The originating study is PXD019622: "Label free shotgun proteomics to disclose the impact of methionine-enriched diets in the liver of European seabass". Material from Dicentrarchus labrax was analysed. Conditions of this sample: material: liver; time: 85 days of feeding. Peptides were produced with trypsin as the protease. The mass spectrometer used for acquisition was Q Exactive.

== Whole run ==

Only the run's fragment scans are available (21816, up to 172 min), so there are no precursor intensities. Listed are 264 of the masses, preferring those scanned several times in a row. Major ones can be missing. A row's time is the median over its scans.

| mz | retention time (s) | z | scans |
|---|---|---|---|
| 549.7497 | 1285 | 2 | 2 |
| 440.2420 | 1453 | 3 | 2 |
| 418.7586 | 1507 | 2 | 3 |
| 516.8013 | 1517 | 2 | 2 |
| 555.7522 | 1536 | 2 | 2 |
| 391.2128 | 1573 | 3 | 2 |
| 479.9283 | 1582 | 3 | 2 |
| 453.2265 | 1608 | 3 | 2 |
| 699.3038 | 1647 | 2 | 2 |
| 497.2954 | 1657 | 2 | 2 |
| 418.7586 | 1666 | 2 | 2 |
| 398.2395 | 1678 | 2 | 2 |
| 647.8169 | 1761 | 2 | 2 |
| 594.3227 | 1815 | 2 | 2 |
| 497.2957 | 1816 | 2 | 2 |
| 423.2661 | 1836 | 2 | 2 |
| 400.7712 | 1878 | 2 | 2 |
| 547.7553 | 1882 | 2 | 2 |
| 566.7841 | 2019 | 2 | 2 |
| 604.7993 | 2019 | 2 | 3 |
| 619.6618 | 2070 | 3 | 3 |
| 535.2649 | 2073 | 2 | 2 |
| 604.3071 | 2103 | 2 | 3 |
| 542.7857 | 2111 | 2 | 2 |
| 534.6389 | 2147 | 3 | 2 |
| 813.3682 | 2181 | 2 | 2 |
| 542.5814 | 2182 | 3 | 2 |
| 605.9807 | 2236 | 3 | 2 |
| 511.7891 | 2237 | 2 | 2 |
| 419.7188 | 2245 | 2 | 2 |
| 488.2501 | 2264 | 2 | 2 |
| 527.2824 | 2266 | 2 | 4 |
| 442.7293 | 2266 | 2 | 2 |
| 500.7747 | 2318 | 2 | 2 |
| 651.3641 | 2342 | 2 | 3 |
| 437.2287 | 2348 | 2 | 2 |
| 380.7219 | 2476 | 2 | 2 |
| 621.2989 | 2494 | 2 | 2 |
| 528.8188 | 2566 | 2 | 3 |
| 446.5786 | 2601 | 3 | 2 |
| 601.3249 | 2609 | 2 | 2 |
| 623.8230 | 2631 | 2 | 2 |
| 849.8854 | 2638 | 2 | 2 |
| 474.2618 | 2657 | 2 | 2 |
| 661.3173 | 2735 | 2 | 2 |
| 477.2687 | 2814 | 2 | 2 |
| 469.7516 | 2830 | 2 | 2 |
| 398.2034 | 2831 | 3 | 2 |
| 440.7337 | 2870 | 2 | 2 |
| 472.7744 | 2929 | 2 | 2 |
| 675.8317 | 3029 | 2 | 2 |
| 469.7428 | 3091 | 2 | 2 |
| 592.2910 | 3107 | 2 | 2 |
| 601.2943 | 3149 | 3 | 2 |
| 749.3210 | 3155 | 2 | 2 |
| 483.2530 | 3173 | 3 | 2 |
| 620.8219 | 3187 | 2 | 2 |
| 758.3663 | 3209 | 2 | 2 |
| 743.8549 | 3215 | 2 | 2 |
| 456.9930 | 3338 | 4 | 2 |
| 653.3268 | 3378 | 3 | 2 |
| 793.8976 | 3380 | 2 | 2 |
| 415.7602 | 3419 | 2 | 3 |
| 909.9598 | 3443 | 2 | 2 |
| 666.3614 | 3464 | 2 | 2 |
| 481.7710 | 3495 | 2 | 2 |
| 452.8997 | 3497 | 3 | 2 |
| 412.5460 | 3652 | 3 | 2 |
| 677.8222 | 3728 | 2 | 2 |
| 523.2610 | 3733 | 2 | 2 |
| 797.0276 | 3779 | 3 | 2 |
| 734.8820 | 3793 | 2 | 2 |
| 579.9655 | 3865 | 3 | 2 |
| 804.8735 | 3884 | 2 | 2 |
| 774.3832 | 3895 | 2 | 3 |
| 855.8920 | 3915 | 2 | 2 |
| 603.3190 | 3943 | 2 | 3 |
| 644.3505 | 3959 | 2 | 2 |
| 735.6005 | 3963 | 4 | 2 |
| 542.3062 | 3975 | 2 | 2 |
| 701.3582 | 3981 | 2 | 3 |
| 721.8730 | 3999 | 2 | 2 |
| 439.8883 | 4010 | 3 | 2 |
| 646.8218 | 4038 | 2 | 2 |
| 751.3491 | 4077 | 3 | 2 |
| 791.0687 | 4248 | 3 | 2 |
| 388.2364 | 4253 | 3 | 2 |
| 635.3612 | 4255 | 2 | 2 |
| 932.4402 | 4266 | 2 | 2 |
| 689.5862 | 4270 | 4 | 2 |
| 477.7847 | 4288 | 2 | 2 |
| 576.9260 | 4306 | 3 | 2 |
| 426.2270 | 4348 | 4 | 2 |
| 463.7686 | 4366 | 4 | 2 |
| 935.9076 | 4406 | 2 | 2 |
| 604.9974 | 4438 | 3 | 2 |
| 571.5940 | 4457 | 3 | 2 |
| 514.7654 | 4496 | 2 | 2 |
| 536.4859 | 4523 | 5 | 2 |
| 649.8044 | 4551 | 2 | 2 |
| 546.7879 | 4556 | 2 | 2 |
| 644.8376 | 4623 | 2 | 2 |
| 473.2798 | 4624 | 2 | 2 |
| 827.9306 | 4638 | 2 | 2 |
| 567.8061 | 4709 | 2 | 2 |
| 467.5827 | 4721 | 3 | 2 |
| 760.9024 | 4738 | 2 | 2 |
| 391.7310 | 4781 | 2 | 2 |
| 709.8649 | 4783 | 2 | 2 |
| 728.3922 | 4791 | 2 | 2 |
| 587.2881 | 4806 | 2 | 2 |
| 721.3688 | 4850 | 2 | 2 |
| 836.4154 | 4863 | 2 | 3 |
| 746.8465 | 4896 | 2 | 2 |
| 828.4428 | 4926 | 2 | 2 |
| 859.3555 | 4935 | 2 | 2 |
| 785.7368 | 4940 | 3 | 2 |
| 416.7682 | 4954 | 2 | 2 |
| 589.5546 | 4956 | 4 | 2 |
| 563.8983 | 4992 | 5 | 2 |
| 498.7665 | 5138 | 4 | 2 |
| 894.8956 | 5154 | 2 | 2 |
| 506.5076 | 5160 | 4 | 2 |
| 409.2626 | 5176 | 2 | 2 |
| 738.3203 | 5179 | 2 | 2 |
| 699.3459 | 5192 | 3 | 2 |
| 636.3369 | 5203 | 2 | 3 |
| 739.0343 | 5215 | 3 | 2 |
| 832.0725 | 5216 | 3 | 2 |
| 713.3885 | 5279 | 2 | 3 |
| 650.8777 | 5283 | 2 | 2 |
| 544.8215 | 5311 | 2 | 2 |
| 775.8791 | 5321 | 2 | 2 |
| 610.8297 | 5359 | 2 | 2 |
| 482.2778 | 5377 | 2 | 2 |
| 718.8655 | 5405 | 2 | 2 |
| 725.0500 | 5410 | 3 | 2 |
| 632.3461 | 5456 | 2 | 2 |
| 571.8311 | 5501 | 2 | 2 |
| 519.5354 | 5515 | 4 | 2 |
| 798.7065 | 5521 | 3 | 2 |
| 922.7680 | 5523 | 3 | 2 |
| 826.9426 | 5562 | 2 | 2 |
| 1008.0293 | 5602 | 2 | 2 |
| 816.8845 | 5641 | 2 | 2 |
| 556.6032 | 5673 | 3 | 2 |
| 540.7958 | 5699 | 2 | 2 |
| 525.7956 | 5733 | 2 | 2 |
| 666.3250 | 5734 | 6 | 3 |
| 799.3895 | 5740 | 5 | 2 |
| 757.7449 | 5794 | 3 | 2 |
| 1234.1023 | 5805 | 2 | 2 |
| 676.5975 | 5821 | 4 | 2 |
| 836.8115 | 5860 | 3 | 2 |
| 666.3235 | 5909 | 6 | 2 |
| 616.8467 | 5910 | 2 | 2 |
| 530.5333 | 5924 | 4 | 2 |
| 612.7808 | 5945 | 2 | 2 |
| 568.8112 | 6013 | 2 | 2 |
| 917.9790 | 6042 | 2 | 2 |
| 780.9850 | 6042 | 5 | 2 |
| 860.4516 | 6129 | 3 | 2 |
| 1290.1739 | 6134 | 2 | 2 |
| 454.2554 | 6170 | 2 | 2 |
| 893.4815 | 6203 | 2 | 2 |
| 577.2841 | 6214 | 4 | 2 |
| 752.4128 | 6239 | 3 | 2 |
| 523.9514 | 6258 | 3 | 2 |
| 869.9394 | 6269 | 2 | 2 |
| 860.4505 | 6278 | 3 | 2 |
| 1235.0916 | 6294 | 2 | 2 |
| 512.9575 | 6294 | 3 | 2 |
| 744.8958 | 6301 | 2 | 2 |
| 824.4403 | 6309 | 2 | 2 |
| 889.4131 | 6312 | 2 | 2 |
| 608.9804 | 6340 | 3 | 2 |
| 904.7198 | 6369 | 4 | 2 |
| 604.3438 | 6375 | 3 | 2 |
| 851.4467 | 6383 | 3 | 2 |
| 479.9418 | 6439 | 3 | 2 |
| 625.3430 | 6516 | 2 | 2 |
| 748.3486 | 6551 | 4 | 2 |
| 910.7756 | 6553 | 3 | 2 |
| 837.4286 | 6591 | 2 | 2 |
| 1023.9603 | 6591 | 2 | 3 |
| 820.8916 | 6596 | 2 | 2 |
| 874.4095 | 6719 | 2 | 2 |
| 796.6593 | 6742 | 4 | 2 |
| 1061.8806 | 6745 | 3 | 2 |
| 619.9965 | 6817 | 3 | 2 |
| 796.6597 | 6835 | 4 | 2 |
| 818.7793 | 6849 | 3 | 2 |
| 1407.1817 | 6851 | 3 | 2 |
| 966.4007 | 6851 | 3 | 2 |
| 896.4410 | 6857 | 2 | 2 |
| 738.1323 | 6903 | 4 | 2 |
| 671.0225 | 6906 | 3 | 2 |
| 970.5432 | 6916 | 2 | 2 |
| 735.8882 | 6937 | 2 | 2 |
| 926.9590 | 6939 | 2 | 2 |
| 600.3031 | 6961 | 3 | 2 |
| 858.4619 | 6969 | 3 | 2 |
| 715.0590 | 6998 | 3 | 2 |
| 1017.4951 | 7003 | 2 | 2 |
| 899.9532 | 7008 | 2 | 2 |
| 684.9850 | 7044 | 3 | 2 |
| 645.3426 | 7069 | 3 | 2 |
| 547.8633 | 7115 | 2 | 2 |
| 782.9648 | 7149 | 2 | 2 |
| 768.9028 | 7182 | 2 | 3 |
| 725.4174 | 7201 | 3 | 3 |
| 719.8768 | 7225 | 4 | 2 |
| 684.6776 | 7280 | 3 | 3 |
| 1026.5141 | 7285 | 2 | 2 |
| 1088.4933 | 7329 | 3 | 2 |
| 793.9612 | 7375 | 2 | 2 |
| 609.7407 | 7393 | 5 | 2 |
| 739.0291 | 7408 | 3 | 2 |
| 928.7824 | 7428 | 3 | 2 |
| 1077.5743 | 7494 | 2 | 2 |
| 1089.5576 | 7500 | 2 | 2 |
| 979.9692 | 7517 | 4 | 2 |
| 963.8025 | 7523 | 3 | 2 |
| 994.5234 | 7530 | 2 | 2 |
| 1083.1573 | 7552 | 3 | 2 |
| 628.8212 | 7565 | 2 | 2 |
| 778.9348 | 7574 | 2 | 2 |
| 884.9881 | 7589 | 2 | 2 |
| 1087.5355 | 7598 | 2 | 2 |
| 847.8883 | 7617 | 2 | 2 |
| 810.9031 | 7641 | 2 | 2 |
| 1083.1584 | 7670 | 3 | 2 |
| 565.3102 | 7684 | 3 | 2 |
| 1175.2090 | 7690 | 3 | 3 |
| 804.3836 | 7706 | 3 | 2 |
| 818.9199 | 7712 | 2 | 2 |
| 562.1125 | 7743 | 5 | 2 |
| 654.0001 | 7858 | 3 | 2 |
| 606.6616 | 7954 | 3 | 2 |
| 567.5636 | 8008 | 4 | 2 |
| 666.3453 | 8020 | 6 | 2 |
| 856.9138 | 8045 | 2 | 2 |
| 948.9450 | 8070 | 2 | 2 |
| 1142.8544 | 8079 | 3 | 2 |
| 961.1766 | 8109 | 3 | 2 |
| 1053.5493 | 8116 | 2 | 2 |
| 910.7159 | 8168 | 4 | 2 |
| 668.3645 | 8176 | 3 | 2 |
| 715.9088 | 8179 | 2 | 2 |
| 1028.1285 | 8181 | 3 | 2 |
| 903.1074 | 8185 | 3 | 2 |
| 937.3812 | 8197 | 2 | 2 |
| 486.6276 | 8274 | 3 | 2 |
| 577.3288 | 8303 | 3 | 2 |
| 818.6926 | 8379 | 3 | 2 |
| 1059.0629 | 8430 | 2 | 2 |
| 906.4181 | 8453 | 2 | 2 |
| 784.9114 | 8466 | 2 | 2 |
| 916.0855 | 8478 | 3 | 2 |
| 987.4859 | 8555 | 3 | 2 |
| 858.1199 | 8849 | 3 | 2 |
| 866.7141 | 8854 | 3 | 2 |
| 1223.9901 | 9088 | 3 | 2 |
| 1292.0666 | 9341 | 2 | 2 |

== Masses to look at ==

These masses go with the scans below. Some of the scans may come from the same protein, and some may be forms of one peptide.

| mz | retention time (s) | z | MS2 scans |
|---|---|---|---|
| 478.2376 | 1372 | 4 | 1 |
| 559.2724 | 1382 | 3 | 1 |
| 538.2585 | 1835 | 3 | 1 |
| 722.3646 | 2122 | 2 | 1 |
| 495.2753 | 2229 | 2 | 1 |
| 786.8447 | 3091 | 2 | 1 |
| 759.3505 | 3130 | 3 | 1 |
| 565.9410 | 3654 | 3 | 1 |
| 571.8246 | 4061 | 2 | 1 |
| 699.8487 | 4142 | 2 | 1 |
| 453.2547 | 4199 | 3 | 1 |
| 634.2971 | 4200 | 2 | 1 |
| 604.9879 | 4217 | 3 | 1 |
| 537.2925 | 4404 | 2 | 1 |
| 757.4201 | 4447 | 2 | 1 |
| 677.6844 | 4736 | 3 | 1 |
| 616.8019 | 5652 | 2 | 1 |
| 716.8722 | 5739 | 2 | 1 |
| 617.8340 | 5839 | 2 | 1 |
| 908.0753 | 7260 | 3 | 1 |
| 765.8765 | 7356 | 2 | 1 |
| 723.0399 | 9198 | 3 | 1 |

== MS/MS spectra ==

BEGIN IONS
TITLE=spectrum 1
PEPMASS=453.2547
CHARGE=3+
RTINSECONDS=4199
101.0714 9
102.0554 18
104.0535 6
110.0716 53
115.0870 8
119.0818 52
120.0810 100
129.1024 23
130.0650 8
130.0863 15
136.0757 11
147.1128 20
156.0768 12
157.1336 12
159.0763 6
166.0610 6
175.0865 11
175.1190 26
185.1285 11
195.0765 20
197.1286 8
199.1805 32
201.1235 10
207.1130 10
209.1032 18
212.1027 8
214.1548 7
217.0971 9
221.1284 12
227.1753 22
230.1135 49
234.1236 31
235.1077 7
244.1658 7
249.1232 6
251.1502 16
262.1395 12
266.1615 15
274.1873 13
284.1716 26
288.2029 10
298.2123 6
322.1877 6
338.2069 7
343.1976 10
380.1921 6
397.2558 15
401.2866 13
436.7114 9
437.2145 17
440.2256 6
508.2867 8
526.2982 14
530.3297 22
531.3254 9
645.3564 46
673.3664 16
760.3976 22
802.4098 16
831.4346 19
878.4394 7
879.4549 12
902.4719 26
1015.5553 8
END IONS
Putative peptide: TQILAASFELHK, probability 0.99
Peaks accounted for: 101.0714 [imm(Q)] | 102.0554 [imm(E)] | 110.0716 [imm(H)] | 120.0810 [imm(F)] | 129.1024 [y1-H2O] | 130.0863 [y1-NH3] | 147.1128 [y1] | 212.1027 [b2-H2O] | 230.1135 [b2] | 266.1615 [y2-H2O] | 284.1716 [y2] | 298.2123 [int(ILA)] | 343.1976 [b3] | 380.1921 [int(ELH)] | 397.2558 [y3] | 508.2867 [y9++] | 526.2982 [y4] | 673.3664 [y5] | 760.3976 [y6] | 831.4346 [y7] | 902.4719 [y8] | 1015.5553 [y9]
Looks chimeric with: AHLDIETFTMDKEVR (4+), giving 175.1190 [y1] | 209.1032 [b2] | 274.1873 [y2] | 322.1877 [b3] | 437.2145 [b4] | 531.3254 [y4] | 878.4394 [y7]

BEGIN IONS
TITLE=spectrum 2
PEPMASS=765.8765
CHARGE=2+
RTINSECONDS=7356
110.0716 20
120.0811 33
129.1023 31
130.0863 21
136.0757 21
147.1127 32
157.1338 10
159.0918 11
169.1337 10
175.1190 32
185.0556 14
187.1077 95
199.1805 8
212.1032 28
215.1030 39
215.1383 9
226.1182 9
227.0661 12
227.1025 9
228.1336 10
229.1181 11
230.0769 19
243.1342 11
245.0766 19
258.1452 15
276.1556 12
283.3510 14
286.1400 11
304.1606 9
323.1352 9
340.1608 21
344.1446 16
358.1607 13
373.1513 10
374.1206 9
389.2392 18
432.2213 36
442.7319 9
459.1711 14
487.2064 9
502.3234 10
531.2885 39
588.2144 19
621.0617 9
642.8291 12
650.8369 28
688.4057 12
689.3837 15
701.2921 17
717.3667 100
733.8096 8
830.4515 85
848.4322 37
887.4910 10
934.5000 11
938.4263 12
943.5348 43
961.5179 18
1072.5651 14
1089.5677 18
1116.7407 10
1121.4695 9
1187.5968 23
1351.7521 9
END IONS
Putative peptide: DVEDEILWVQER, probability 0.99
Peaks accounted for: 159.0918 [imm(W)] | 175.1190 [y1] | 187.1077 [a2] | 215.1030 [b2] | 215.1383 [int(EI-CO)] | 227.0661 [int(ED-H2O)] | 228.1336 [int(VQ)] | 229.1181 [int(VE)] | 243.1342 [int(EI)] | 245.0766 [int(ED)] | 304.1606 [y2] | 344.1446 [b3] | 358.1607 [int(DEI)] | 374.1206 [int(EDE)] | 432.2213 [y3] | 459.1711 [b4] | 487.2064 [int(EDEI)] | 531.2885 [y4] | 588.2144 [b5] | 701.2921 [b6] | 717.3667 [y5] | 830.4515 [y6] | 943.5348 [y7] | 1187.5968 [y9]

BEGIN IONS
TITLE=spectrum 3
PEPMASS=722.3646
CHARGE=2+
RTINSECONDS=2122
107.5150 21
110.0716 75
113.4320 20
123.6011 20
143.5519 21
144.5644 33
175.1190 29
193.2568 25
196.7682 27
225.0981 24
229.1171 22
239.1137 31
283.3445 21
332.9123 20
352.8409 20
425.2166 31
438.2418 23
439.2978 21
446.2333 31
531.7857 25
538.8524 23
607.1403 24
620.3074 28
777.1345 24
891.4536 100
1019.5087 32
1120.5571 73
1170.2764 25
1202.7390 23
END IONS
Putative peptide: no peptide assigned

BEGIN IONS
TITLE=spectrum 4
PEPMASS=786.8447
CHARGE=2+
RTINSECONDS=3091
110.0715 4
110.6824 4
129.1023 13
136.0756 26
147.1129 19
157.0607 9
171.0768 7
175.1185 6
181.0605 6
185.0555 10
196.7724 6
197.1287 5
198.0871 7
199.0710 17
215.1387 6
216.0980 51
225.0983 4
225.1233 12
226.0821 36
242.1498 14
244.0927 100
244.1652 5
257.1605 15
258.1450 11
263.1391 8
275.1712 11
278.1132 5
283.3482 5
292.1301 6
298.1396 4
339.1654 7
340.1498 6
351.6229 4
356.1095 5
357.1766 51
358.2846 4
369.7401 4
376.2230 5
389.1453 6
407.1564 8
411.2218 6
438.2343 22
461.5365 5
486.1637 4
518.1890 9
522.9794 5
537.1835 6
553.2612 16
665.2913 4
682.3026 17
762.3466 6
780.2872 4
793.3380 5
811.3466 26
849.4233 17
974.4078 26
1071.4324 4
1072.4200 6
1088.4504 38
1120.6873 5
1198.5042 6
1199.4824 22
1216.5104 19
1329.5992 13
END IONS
Putative peptide: NEIQNYEEDYQK, probability 0.99
Peaks accounted for: 129.1023 [y1-H2O] | 136.0756 [imm(Y)] | 147.1129 [y1] | 216.0980 [a2] | 226.0821 [b2-H2O] | 242.1498 [int(IQ)] | 244.0927 [b2] | 257.1605 [y2-H2O] | 258.1450 [y2-NH3] | 275.1712 [y2] | 278.1132 [int(NY)] | 292.1301 [int(YQ)] | 339.1654 [b3-H2O] | 340.1498 [b3-NH3] | 357.1766 [b3] | 389.1453 [int(NYE-H2O)] | 407.1564 [int(NYE)] | 438.2343 [y3] | 537.1835 [int(YEED)] | 553.2612 [y4] | 682.3026 [y5] | 762.3466 [b6] | 793.3380 [y6-H2O] | 811.3466 [y6] | 974.4078 [y7] | 1071.4324 [y8-NH3] | 1088.4504 [y8] | 1198.5042 [y9-H2O] | 1199.4824 [y9-NH3] | 1216.5104 [y9] | 1329.5992 [y10]

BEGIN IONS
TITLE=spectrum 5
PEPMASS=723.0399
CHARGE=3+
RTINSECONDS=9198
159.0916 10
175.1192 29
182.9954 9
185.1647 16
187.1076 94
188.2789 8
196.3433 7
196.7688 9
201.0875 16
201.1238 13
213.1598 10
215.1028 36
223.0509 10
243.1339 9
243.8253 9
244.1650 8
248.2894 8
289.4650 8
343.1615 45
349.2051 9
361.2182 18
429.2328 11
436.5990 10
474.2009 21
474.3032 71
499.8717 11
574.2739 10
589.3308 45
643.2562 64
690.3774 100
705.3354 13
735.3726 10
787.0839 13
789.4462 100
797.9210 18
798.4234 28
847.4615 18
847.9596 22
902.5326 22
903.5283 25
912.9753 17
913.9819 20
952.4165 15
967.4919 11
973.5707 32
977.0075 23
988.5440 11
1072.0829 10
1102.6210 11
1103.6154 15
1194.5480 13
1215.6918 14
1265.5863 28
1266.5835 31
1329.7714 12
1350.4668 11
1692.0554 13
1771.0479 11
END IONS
Putative peptide: no reliable match

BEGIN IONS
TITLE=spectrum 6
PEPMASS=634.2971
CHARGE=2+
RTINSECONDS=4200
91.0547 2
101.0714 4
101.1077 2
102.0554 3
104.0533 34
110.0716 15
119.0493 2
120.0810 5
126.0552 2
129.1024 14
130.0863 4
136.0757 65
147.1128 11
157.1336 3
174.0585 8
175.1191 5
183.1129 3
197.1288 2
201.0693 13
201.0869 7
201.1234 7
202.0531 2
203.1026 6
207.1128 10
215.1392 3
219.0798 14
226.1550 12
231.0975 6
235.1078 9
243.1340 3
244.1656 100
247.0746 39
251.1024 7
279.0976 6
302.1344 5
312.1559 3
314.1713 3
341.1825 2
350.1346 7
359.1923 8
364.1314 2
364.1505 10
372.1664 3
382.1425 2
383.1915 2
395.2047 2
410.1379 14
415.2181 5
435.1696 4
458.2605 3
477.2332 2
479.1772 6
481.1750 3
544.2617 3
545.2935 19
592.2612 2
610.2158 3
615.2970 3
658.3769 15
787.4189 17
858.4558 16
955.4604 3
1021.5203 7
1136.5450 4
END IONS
Putative peptide: MDYAEISVDPK, probability 0.99
Peaks accounted for: 101.1077 [imm(K)] | 102.0554 [imm(E)] | 104.0533 [imm(M)] | 129.1024 [y1-H2O] | 130.0863 [y1-NH3] | 136.0757 [imm(Y)] | 147.1128 [y1] | 183.1129 [int(IS-H2O)] | 201.0869 [int(AE)] | 201.1234 [int(IS)] | 207.1128 [int(YA-CO)] | 215.1392 [int(EI-CO)] | 219.0798 [a2] | 226.1550 [y2-H2O] | 235.1078 [int(YA)] | 243.1340 [int(EI)] | 244.1656 [y2] | 247.0746 [b2] | 251.1024 [int(DY-CO)] | 279.0976 [int(DY)] | 302.1344 [int(SVD)] | 312.1559 [int(VDP)] | 314.1713 [int(AEI)] | 341.1825 [y3-H2O] | 350.1346 [int(DYA)] | 359.1923 [y3] | 364.1505 [int(YAE)] | 382.1425 [a3] | 410.1379 [b3] | 415.2181 [int(ISVD)] | 458.2605 [y4] | 477.2332 [int(YAEI)] | 479.1772 [int(DYAE)] | 481.1750 [b4] | 545.2935 [y5] | 610.2158 [b5] | 658.3769 [y6] | 787.4189 [y7] | 858.4558 [y8] | 1021.5203 [y9] | 1136.5450 [y10]

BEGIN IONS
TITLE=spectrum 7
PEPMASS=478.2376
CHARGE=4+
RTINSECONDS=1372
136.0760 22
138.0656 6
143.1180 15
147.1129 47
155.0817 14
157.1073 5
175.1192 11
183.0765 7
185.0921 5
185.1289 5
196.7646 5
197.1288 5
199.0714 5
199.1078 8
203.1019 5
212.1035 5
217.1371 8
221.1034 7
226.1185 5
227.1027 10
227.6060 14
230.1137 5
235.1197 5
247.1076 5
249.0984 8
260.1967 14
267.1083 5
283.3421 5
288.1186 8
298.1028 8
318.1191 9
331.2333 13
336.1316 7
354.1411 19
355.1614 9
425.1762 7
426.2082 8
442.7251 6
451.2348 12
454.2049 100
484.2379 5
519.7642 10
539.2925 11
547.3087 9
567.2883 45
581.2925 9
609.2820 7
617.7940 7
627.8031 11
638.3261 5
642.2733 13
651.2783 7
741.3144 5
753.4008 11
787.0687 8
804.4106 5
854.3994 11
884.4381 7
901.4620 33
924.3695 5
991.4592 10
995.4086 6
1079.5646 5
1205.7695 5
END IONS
Putative peptide: EADRLASEHPEQSEAIK, probability 0.99
Peaks accounted for: 147.1129 [y1] | 183.0765 [b2-H2O] | 185.1289 [int(LA)] | 199.1078 [int(PE-CO)] | 227.1027 [int(PE)] | 227.6060 [b4-H2O++] | 235.1197 [int(HP)] | 249.0984 [int(EH-H2O)] | 260.1967 [y2] | 267.1083 [int(EH)] | 288.1186 [a3] | 298.1028 [b3-H2O] | 331.2333 [y3] | 336.1316 [int(SEH-H2O)] | 354.1411 [int(SEH)] | 355.1614 [int(PEQ)] | 425.1762 [int(ASEH)] | 442.7251 [y8-NH3++] | 451.2348 [y8++] | 454.2049 [b4-H2O] | 519.7642 [y9++] | 547.3087 [y5] | 567.2883 [b5-H2O] | 609.2820 [b11-H2O++] | 627.8031 [y11++] | 638.3261 [b6-H2O] | 642.2733 [int(PEQSEA)] | 804.4106 [y7] | 854.3994 [b8-H2O] | 884.4381 [y8-NH3] | 901.4620 [y8] | 991.4592 [b9-H2O]

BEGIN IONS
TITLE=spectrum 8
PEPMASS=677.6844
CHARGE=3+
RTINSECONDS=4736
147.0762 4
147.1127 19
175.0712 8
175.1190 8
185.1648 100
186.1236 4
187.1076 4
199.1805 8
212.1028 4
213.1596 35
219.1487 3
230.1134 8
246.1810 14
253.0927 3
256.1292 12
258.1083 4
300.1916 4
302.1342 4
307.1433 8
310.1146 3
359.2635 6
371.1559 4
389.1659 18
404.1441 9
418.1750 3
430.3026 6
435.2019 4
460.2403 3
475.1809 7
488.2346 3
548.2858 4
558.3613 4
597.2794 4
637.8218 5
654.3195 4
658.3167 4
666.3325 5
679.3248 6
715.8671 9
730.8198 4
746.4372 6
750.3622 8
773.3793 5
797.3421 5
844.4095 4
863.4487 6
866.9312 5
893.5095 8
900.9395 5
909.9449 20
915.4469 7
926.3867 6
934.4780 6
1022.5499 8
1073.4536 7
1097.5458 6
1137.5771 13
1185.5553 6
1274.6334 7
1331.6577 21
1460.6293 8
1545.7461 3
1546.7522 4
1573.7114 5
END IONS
Putative peptide: IVSSVDVGHDEFSTQALVK, probability 0.99
Peaks accounted for: 147.0762 [int(SS-CO)] | 147.1127 [y1] | 175.0712 [int(SS)] | 185.1648 [a2] | 187.1076 [int(VS)] | 212.1028 [int(TQ-H2O)] | 213.1596 [b2] | 230.1134 [int(TQ)] | 246.1810 [y2] | 253.0927 [int(HD)] | 300.1916 [b3] | 302.1342 [int(SVD)] | 310.1146 [int(GHD)] | 359.2635 [y3] | 389.1659 [int(SSVD)] | 430.3026 [y4] | 558.3613 [y5] | 637.8218 [y11++] | 666.3325 [y12++] | 715.8671 [y13++] | 746.4372 [y7] | 773.3793 [y14++] | 893.5095 [y8] | 900.9395 [y17-H2O++] | 909.9449 [y17++] | 1022.5499 [y9] | 1137.5771 [y10] | 1274.6334 [y11] | 1331.6577 [y12] | 1545.7461 [y14] | 1546.7522 [y14 13C]

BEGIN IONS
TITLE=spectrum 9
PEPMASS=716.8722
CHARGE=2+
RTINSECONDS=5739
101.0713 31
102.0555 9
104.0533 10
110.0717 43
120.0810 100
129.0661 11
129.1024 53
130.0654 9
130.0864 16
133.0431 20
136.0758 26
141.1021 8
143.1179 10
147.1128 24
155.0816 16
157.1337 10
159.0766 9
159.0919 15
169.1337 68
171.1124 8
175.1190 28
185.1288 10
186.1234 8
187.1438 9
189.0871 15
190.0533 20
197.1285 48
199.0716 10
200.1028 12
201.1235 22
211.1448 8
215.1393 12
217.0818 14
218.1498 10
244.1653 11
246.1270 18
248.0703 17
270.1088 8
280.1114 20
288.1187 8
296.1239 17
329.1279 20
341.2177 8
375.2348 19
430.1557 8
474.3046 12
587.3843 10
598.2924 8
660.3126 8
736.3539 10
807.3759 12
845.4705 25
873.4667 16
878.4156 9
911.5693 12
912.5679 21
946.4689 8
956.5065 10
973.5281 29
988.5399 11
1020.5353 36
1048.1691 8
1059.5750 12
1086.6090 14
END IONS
Putative peptide: VSC[Carbamidomethyl]LQEELVSLR, probability 0.90
Peaks accounted for: 101.0713 [imm(Q)] | 102.0555 [imm(E)] | 133.0431 [imm(C(cam))] | 175.1190 [y1] | 329.1279 [b3-H2O] | 375.2348 [y3] | 474.3046 [y4] | 587.3843 [y5] | 845.4705 [y7] | 956.5065 [y8-NH3] | 973.5281 [y8] | 1086.6090 [y9]

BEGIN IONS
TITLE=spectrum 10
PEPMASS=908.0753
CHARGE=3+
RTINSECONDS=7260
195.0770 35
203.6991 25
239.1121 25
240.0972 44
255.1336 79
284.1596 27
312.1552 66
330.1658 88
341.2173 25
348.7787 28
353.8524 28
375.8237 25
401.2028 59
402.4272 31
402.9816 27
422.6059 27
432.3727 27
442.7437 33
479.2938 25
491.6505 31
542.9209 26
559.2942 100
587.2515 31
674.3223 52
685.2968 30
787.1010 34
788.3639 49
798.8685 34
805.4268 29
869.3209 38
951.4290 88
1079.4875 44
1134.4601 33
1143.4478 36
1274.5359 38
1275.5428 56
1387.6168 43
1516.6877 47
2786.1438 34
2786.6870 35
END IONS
Putative peptide: [Acetyl]-TSVAAEFEHMEIQQQYNDGVNNR, probability 0.90
Peaks accounted for: 312.1552 [b3-H2O] | 330.1658 [b3] | 401.2028 [b4] | 559.2942 [y5] | 674.3223 [y6] | 788.3639 [y7] | 951.4290 [y8] | 1079.4875 [y9] | 1274.5359 [b11] | 1275.5428 [b11 13C] | 1387.6168 [b12]

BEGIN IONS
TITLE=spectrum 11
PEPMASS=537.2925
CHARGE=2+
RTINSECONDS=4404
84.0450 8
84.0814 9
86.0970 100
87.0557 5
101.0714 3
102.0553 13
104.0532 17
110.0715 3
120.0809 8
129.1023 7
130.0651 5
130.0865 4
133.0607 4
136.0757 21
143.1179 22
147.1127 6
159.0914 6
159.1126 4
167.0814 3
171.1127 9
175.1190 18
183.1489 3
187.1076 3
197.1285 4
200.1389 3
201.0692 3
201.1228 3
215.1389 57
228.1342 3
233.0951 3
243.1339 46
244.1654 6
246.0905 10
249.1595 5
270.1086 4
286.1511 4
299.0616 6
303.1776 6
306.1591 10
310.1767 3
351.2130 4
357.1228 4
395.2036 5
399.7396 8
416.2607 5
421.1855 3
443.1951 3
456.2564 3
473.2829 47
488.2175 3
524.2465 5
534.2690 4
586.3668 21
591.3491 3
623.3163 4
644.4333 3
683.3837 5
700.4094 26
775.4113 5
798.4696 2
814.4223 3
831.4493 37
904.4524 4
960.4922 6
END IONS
Putative peptide: LEMNLGLQR, probability 0.99
Peaks accounted for: 84.0450 [imm(E-H2O)] | 86.0970 [imm(L/I)] | 87.0557 [imm(N)] | 101.0714 [imm(Q)] | 102.0553 [imm(E)] | 104.0532 [imm(M)] | 143.1179 [int(LG-CO)] | 171.1127 [int(LG)] | 175.1190 [y1] | 200.1389 [int(NL-CO)] | 215.1389 [a2] | 228.1342 [int(NL)] | 243.1339 [b2] | 246.0905 [int(MN)] | 286.1511 [y2-NH3] | 303.1776 [y2] | 416.2607 [y3] | 456.2564 [y4-NH3] | 473.2829 [y4] | 488.2175 [b4] | 586.3668 [y5] | 683.3837 [y6-NH3] | 700.4094 [y6] | 814.4223 [y7-NH3] | 831.4493 [y7] | 960.4922 [y8]

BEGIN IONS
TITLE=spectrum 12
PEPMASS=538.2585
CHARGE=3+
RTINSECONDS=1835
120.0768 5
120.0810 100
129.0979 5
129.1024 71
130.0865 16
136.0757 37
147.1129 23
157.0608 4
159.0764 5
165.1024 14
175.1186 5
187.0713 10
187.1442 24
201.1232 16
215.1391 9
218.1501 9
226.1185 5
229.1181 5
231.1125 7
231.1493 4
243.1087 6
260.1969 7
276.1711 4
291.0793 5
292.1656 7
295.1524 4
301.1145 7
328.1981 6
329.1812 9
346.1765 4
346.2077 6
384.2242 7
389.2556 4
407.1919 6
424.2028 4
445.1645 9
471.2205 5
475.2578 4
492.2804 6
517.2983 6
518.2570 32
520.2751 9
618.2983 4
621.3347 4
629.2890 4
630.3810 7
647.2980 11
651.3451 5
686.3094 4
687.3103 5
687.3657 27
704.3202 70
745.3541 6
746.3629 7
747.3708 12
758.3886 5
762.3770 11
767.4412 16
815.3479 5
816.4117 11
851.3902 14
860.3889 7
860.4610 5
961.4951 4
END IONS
Putative peptide: YKDINQFGEGDQAK, probability 0.99
Peaks accounted for: 120.0810 [imm(F)] | 129.1024 [y1-H2O] | 130.0865 [y1-NH3] | 136.0757 [imm(Y)] | 147.1129 [y1] | 159.0764 [int(GE-CO)] | 187.0713 [int(GE)] | 201.1232 [y2-NH3] | 218.1501 [y2] | 229.1181 [int(DI)] | 243.1087 [int(NQ)] | 292.1656 [b2] | 301.1145 [int(GDQ)] | 328.1981 [y3-H2O] | 329.1812 [y3-NH3] | 346.2077 [y3] | 407.1919 [b3] | 471.2205 [int(DINQ)] | 492.2804 [a4] | 518.2570 [y5] | 520.2751 [b4] | 629.2890 [y6-H2O] | 647.2980 [y6] | 686.3094 [y7-H2O] | 704.3202 [y7] | 745.3541 [b6-NH3] | 762.3770 [b6] | 851.3902 [y8]

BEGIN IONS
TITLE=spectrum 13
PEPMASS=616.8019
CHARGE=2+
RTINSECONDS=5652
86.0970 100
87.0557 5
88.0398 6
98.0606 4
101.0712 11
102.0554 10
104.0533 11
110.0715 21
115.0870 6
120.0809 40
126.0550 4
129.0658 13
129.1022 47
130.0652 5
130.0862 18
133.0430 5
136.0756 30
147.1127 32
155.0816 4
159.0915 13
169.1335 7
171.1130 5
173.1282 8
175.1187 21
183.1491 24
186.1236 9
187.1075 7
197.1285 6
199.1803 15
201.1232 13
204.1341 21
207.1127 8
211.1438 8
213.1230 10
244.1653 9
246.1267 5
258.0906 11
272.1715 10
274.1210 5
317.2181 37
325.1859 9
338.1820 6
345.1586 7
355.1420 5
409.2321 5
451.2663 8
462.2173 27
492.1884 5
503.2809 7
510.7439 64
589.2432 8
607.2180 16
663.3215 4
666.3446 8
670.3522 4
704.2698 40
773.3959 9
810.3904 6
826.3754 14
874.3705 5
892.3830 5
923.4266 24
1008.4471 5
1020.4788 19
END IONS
Putative peptide: [Acetyl]-AVPPC[Carbamidomethyl]YADLGK, probability 0.99
Peaks accounted for: 86.0970 [imm(L/I)] | 88.0398 [imm(D)] | 129.1022 [y1-H2O] | 130.0862 [y1-NH3] | 133.0430 [imm(C(cam))] | 136.0756 [imm(Y)] | 147.1127 [y1] | 169.1335 [int(VP-CO)] | 171.1130 [int(LG)] | 186.1236 [y2-H2O] | 187.1075 [y2-NH3] | 197.1285 [int(VP)] | 204.1341 [y2] | 213.1230 [b2] | 258.0906 [int(PC[Carbamidomethyl])] | 317.2181 [y3] | 355.1420 [int(PPC[Carbamidomethyl])] | 462.2173 [y8++] | 492.1884 [int(PC[Carbamidomethyl]YA)] | 503.2809 [y5] | 510.7439 [y9++] | 589.2432 [int(PPC[Carbamidomethyl]YA)] | 607.2180 [int(PC[Carbamidomethyl]YAD)] | 666.3446 [y6] | 704.2698 [int(PPC[Carbamidomethyl]YAD)] | 826.3754 [y7] | 923.4266 [y8] | 1020.4788 [y9]

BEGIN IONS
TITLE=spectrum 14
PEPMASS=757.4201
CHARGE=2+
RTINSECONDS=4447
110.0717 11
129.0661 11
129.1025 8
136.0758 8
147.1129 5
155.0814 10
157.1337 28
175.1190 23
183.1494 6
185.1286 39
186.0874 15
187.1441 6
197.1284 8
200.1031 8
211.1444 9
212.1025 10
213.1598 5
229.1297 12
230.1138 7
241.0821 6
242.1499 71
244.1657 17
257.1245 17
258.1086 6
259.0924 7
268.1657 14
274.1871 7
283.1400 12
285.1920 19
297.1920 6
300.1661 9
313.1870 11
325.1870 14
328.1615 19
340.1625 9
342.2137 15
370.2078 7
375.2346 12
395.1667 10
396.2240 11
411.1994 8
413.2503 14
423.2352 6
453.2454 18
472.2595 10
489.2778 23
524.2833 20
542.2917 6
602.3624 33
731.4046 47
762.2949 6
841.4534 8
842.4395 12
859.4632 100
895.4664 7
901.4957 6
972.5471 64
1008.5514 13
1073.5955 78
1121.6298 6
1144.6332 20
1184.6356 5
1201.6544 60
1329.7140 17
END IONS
Putative peptide: unassigned

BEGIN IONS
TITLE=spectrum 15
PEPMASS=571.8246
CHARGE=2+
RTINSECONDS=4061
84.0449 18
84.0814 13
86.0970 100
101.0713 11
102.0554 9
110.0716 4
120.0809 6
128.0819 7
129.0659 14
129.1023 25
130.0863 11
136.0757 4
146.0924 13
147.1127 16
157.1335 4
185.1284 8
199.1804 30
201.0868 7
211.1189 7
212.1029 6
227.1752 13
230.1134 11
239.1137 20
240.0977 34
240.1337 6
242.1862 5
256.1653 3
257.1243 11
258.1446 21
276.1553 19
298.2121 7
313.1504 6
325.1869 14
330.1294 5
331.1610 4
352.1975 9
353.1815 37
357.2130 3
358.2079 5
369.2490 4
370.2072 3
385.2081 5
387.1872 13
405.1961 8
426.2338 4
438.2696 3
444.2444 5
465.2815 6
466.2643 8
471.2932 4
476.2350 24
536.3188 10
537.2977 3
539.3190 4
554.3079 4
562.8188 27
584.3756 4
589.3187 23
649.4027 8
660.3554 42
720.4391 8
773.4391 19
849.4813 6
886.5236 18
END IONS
Putative peptide: QQLLALAEEK, probability 0.99
Peaks accounted for: 84.0449 [imm(E-H2O)] | 84.0814 [imm(K-NH3)] | 86.0970 [imm(L/I)] | 101.0713 [a1] | 102.0554 [imm(E)] | 129.1023 [y1-H2O] | 130.0863 [y1-NH3] | 147.1127 [y1] | 157.1335 [int(LA-CO)] | 185.1284 [int(LA)] | 199.1804 [int(LL-CO)] | 201.0868 [int(AE)] | 227.1752 [int(LL)] | 239.1137 [b2-H2O] | 240.0977 [b2-NH3] | 256.1653 [int(ALA)] | 257.1243 [b2] | 258.1446 [y2-H2O] | 276.1553 [y2] | 298.2121 [int(LLA)] | 330.1294 [int(AEE)] | 352.1975 [b3-H2O] | 353.1815 [b3-NH3] | 369.2490 [int(LALA)] | 370.2072 [b3] | 385.2081 [int(ALAE)] | 387.1872 [y3-H2O] | 405.1961 [y3] | 465.2815 [b4-H2O] | 466.2643 [b4-NH3] | 476.2350 [y4] | 536.3188 [b5-H2O] | 537.2977 [b5-NH3] | 562.8188 [precursor-H2O++] | 589.3187 [y5] | 649.4027 [b6-H2O] | 660.3554 [y6] | 720.4391 [b7-H2O] | 773.4391 [y7] | 849.4813 [b8-H2O] | 886.5236 [y8]

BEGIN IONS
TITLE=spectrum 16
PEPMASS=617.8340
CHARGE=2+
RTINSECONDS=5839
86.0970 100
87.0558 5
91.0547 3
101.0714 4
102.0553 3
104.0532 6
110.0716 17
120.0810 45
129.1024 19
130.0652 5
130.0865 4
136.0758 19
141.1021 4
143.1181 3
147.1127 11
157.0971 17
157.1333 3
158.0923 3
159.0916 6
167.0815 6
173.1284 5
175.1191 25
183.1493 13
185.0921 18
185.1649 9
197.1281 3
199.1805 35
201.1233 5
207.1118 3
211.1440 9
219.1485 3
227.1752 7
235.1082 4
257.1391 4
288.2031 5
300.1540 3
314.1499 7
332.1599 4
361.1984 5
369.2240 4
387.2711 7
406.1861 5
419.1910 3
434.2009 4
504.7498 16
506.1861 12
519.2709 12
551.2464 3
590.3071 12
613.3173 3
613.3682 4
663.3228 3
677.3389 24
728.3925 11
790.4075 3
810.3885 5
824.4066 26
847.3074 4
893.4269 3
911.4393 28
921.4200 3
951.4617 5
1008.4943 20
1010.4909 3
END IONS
Putative peptide: LLPSFSALC[Carbamidomethyl]AR, probability 0.99
Peaks accounted for: 86.0970 [imm(L/I)] | 120.0810 [imm(F)] | 157.0971 [int(PS-CO)] | 158.0923 [y1-NH3] | 167.0815 [int(PS-H2O)] | 175.1191 [y1] | 183.1493 [int(LP-CO)] | 185.0921 [int(PS)] | 199.1805 [a2] | 207.1118 [int(SF-CO)] | 211.1440 [int(LP)] | 227.1752 [b2] | 235.1082 [int(SF)] | 314.1499 [int(PSF-H2O)] | 332.1599 [int(PSF)] | 406.1861 [y3] | 419.1910 [int(PSFS)] | 504.7498 [y9++] | 519.2709 [y4] | 590.3071 [y5] | 677.3389 [y6] | 824.4066 [y7] | 893.4269 [y8-H2O] | 911.4393 [y8] | 1008.4943 [y9]

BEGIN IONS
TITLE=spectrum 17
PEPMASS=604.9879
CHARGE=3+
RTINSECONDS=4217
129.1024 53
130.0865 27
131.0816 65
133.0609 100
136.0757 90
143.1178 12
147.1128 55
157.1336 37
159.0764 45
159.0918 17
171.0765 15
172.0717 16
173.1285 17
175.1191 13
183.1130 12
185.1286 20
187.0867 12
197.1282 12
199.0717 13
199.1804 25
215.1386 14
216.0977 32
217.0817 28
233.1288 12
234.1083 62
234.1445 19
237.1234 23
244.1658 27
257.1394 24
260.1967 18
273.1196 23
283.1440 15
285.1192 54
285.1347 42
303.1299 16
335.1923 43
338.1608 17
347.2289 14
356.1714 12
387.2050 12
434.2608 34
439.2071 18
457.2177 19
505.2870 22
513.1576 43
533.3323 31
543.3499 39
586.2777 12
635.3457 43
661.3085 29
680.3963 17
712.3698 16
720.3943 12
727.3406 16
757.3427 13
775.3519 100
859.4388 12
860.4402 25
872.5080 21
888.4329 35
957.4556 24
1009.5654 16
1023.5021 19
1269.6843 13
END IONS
Putative peptide: SASQGIPYHSEIPVSLK, probability 0.99
Peaks accounted for: 129.1024 [y1-H2O] | 130.0865 [y1-NH3] | 131.0816 [a2] | 136.0757 [imm(Y)] | 147.1128 [y1] | 159.0764 [b2] | 215.1386 [y4-NH3++] | 260.1967 [y2] | 273.1196 [int(SQG)] | 347.2289 [y3] | 505.2870 [y9++] | 543.3499 [y5] | 635.3457 [y11++] | 720.3943 [y13++] | 727.3406 [int(PYHSEI)] | 872.5080 [y8] | 1009.5654 [y9] | 1269.6843 [y11]

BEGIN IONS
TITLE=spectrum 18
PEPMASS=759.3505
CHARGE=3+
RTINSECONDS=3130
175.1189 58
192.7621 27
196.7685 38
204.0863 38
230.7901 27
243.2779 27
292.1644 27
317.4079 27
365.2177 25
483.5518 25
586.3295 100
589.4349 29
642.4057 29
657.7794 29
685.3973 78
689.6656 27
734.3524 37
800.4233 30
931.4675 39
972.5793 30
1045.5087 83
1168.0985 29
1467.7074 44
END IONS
Putative peptide: KYEDIC[Carbamidomethyl]PSTHNMDVPNVTR, probability 0.90
Peaks accounted for: 175.1189 [y1] | 292.1644 [b2] | 586.3295 [y5] | 685.3973 [y6] | 734.3524 [y13++] | 800.4233 [y7] | 931.4675 [y8] | 1045.5087 [y9] | 1467.7074 [y13]

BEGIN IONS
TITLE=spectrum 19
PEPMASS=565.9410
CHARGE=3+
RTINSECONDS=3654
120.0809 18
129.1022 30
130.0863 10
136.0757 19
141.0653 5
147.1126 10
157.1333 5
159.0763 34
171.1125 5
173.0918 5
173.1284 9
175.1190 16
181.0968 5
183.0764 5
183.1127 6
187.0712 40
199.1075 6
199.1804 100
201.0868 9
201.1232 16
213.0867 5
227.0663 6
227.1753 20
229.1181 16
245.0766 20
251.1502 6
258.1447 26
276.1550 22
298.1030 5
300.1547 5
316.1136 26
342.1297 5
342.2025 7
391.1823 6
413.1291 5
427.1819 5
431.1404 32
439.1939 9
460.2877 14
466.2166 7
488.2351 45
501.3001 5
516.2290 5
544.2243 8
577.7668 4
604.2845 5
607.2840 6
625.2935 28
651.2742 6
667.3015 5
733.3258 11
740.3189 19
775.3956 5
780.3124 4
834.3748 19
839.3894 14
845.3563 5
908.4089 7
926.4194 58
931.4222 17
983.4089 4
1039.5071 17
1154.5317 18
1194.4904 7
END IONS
Putative peptide: LLDAEDISVDHPDEK, probability 0.99
Peaks accounted for: 129.1022 [y1-H2O] | 130.0863 [y1-NH3] | 147.1126 [y1] | 159.0763 [int(DA-CO)] | 173.0918 [int(AE-CO)] | 173.1284 [int(IS-CO)] | 183.0764 [int(AE-H2O)] | 183.1127 [int(IS-H2O)] | 187.0712 [int(DA)] | 199.1804 [a2] | 201.0868 [int(AE)] | 201.1232 [int(IS)] | 213.0867 [int(PD)] | 227.0663 [int(ED-H2O)] | 227.1753 [b2] | 229.1181 [int(LD)] | 245.0766 [int(ED)] | 258.1447 [y2-H2O] | 276.1550 [y2] | 298.1030 [int(DAE-H2O)] | 300.1547 [int(LDA)] | 316.1136 [int(DAE)] | 342.1297 [int(PDE)] | 342.2025 [b3] | 391.1823 [y3] | 431.1404 [int(DAED)] | 439.1939 [int(SVDH)] | 488.2351 [y4] | 577.7668 [y10++] | 607.2840 [y5-H2O] | 625.2935 [y5] | 740.3189 [y6] | 839.3894 [y7] | 908.4089 [y8-H2O] | 926.4194 [y8] | 1039.5071 [y9] | 1154.5317 [y10]

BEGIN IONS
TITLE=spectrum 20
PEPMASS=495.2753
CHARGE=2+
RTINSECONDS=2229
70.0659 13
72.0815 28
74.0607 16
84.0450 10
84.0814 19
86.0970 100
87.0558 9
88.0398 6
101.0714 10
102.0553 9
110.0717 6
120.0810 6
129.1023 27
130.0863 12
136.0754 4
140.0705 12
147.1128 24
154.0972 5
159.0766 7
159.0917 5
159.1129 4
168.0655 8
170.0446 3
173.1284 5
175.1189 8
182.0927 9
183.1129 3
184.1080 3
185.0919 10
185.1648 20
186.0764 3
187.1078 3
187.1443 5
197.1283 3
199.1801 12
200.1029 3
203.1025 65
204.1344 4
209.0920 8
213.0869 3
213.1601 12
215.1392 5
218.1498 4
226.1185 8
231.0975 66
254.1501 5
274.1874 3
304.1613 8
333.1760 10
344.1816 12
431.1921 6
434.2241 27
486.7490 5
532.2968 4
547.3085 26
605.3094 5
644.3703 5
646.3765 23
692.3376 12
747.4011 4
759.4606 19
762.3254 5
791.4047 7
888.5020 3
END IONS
Putative peptide: TEIVITGEK, probability 0.90
Peaks accounted for: 72.0815 [imm(V)] | 74.0607 [a1] | 84.0450 [imm(E-H2O)] | 84.0814 [imm(K-NH3)] | 86.0970 [imm(L/I)] | 102.0553 [imm(E)] | 129.1023 [y1-H2O] | 130.0863 [y1-NH3] | 147.1128 [y1] | 159.0766 [int(TG)] | 185.1648 [int(IV-CO)] | 187.1443 [int(IT-CO)] | 197.1283 [int(IT-H2O)] | 203.1025 [a2] | 213.0869 [b2-H2O] | 213.1601 [int(IV)] | 215.1392 [int(IT)] | 231.0975 [b2] | 333.1760 [y3] | 344.1816 [b3] | 434.2241 [y4] | 547.3085 [y5] | 646.3765 [y6] | 759.4606 [y7] | 888.5020 [y8]

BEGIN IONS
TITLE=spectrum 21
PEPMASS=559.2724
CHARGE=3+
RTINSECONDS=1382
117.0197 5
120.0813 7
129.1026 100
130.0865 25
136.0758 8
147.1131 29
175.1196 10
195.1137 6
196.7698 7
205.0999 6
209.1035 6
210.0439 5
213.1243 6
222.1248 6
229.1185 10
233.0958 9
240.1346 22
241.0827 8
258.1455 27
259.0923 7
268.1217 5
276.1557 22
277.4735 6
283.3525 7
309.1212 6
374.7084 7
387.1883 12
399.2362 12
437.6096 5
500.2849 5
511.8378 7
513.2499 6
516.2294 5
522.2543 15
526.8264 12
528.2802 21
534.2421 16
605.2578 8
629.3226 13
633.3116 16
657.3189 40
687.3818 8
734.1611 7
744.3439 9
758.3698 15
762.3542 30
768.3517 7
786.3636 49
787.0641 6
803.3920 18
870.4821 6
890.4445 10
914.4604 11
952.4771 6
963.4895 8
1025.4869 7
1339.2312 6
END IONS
Putative peptide: RLEEEEKEVEEEK, probability 0.99
Peaks accounted for: 129.1026 [y1-H2O] | 130.0865 [y1-NH3] | 147.1131 [y1] | 229.1185 [int(EV)] | 241.0827 [int(EE-H2O)] | 258.1455 [y2-H2O] | 259.0923 [int(EE)] | 276.1557 [y2] | 387.1883 [y3-H2O] | 399.2362 [b3] | 500.2849 [a4] | 513.2499 [b8-H2O++] | 516.2294 [y4-H2O] | 522.2543 [b8++] | 528.2802 [b4] | 534.2421 [y4] | 629.3226 [a5] | 633.3116 [y5] | 657.3189 [b5] | 744.3439 [y6-H2O] | 758.3698 [a6] | 762.3542 [y6] | 768.3517 [b6-H2O] | 786.3636 [b6] | 890.4445 [y7] | 914.4604 [b7] | 1025.4869 [b8-H2O]

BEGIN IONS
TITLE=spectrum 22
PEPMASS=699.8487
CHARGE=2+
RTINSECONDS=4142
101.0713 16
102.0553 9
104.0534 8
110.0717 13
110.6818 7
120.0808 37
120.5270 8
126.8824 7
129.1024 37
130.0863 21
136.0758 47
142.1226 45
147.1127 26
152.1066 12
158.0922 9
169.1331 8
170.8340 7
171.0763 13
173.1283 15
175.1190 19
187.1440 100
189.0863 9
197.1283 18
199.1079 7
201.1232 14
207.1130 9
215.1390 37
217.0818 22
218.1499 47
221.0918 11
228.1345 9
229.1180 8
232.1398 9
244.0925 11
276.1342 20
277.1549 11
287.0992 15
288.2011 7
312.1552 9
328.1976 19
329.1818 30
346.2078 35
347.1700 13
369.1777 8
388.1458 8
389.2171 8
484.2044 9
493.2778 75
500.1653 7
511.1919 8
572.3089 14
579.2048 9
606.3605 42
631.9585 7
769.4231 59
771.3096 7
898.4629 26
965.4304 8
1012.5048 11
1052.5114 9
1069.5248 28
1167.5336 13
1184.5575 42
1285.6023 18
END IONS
Putative peptide: ITDGNEYLFQAK, probability 0.50 or LTDGNEYLFQAK, probability 0.50
Leucine and isoleucine cannot be told apart here.
Peaks accounted for (top candidate): 101.0713 [imm(Q)] | 102.0553 [imm(E)] | 120.0808 [imm(F)] | 129.1024 [y1-H2O] | 130.0863 [y1-NH3] | 136.0758 [imm(Y)] | 147.1127 [y1] | 187.1440 [a2] | 189.0863 [int(TD-CO)] | 197.1283 [b2-H2O] | 201.1232 [y2-NH3] | 215.1390 [b2] | 217.0818 [int(TD)] | 218.1499 [y2] | 244.0925 [int(NE)] | 276.1342 [int(FQ)] | 277.1549 [int(YL)] | 287.0992 [int(DGN)] | 312.1552 [b3-H2O] | 328.1976 [y3-H2O] | 329.1818 [y3-NH3] | 346.2078 [y3] | 347.1700 [int(FQA)] | 369.1777 [b4-H2O] | 388.1458 [int(TDGN)] | 389.2171 [int(LFQ)] | 484.2044 [b5-NH3] | 493.2778 [y4] | 606.3605 [y5] | 769.4231 [y6] | 898.4629 [y7] | 1012.5048 [y8] | 1052.5114 [y9-NH3] | 1069.5248 [y9] | 1167.5336 [y10-NH3] | 1184.5575 [y10] | 1285.6023 [y11]

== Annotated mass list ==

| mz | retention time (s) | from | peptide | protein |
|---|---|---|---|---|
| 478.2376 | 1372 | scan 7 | EADRLASEHPEQSEAIK | Spectrin beta chain (A0A8C4NTF0) |
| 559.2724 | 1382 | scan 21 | RLEEEEKEVEEEK | macf1a |
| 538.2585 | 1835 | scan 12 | YKDINQFGEGDQAK | hdlbpa |
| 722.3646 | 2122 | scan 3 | unknown | - |
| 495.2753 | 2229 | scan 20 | TEIVITGEK | hdlbpa |
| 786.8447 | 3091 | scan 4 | NEIQNYEEDYQK | a variant or close relative of Spectrin beta chain (A0A8C4NTF0) |
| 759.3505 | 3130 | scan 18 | KYEDIC[Carbamidomethyl]PSTHNMDVPNVTR | Eukaryotic translation initiation factor 5A (A0A8P4KCQ4) |
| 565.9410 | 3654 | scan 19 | LLDAEDISVDHPDEK | Spectrin beta chain (A0A8C4NTF0) |
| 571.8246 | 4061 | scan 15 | QQLLALAEEK | hdlbpa |
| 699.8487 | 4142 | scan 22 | ITDGNEYLFQAK (I or L uncertain) | Spectrin beta chain (A0A8C4NTF0) |
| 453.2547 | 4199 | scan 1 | TQILAASFELHK | Spectrin beta chain (A0A8C4NTF0) |
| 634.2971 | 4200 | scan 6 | MDYAEISVDPK | hdlbpa |
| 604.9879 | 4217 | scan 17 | SASQGIPYHSEIPVSLK | Spectrin beta chain (A0A8C4NTF0) |
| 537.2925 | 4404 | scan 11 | LEMNLGLQR | Spectrin beta chain (A0A8C4NTF0) |
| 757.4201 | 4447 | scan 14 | unknown | - |
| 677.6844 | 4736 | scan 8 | IVSSVDVGHDEFSTQALVK | Spectrin beta chain (A0A8C4NTF0) |
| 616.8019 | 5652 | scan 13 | [Acetyl]-AVPPC[Carbamidomethyl]YADLGK | vdac2 |
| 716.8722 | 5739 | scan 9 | VSC[Carbamidomethyl]LQEELVSLR | macf1a |
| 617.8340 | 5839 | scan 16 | LLPSFSALC[Carbamidomethyl]AR | macf1a |
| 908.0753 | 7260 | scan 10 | [Acetyl]-TSVAAEFEHMEIQQQYNDGVNNR | Spectrin beta chain (A0A8C4NTF0) |
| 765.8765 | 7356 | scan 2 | DVEDEILWVQER | a variant or close relative of Spectrin beta chain (A0A8C4NTF0) |
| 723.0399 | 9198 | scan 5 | unknown | - |

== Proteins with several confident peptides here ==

- Scans 1, 2, 4, 7, 8, 10, 11, 17, 19 and 22: 10 peptides of Spectrin beta chain (LOC127373463, A0A8C4NTF0) or of its close relatives.
- Scans 6, 12, 15 and 20: 4 peptides of Vigilin (hdlbpa, A0A8C4IMB9). These scans cover residues 87-100, 264-272, 433-443 and 712-721 of its 1280 residues.
- Scans 9, 16 and 21: 3 peptides of Microtubule-actin cross-linking factor 1 (macf1a, A0A8C4I9L4). These scans cover residues 467-478, 1377-1389 and 6350-6360 of its 7858 residues.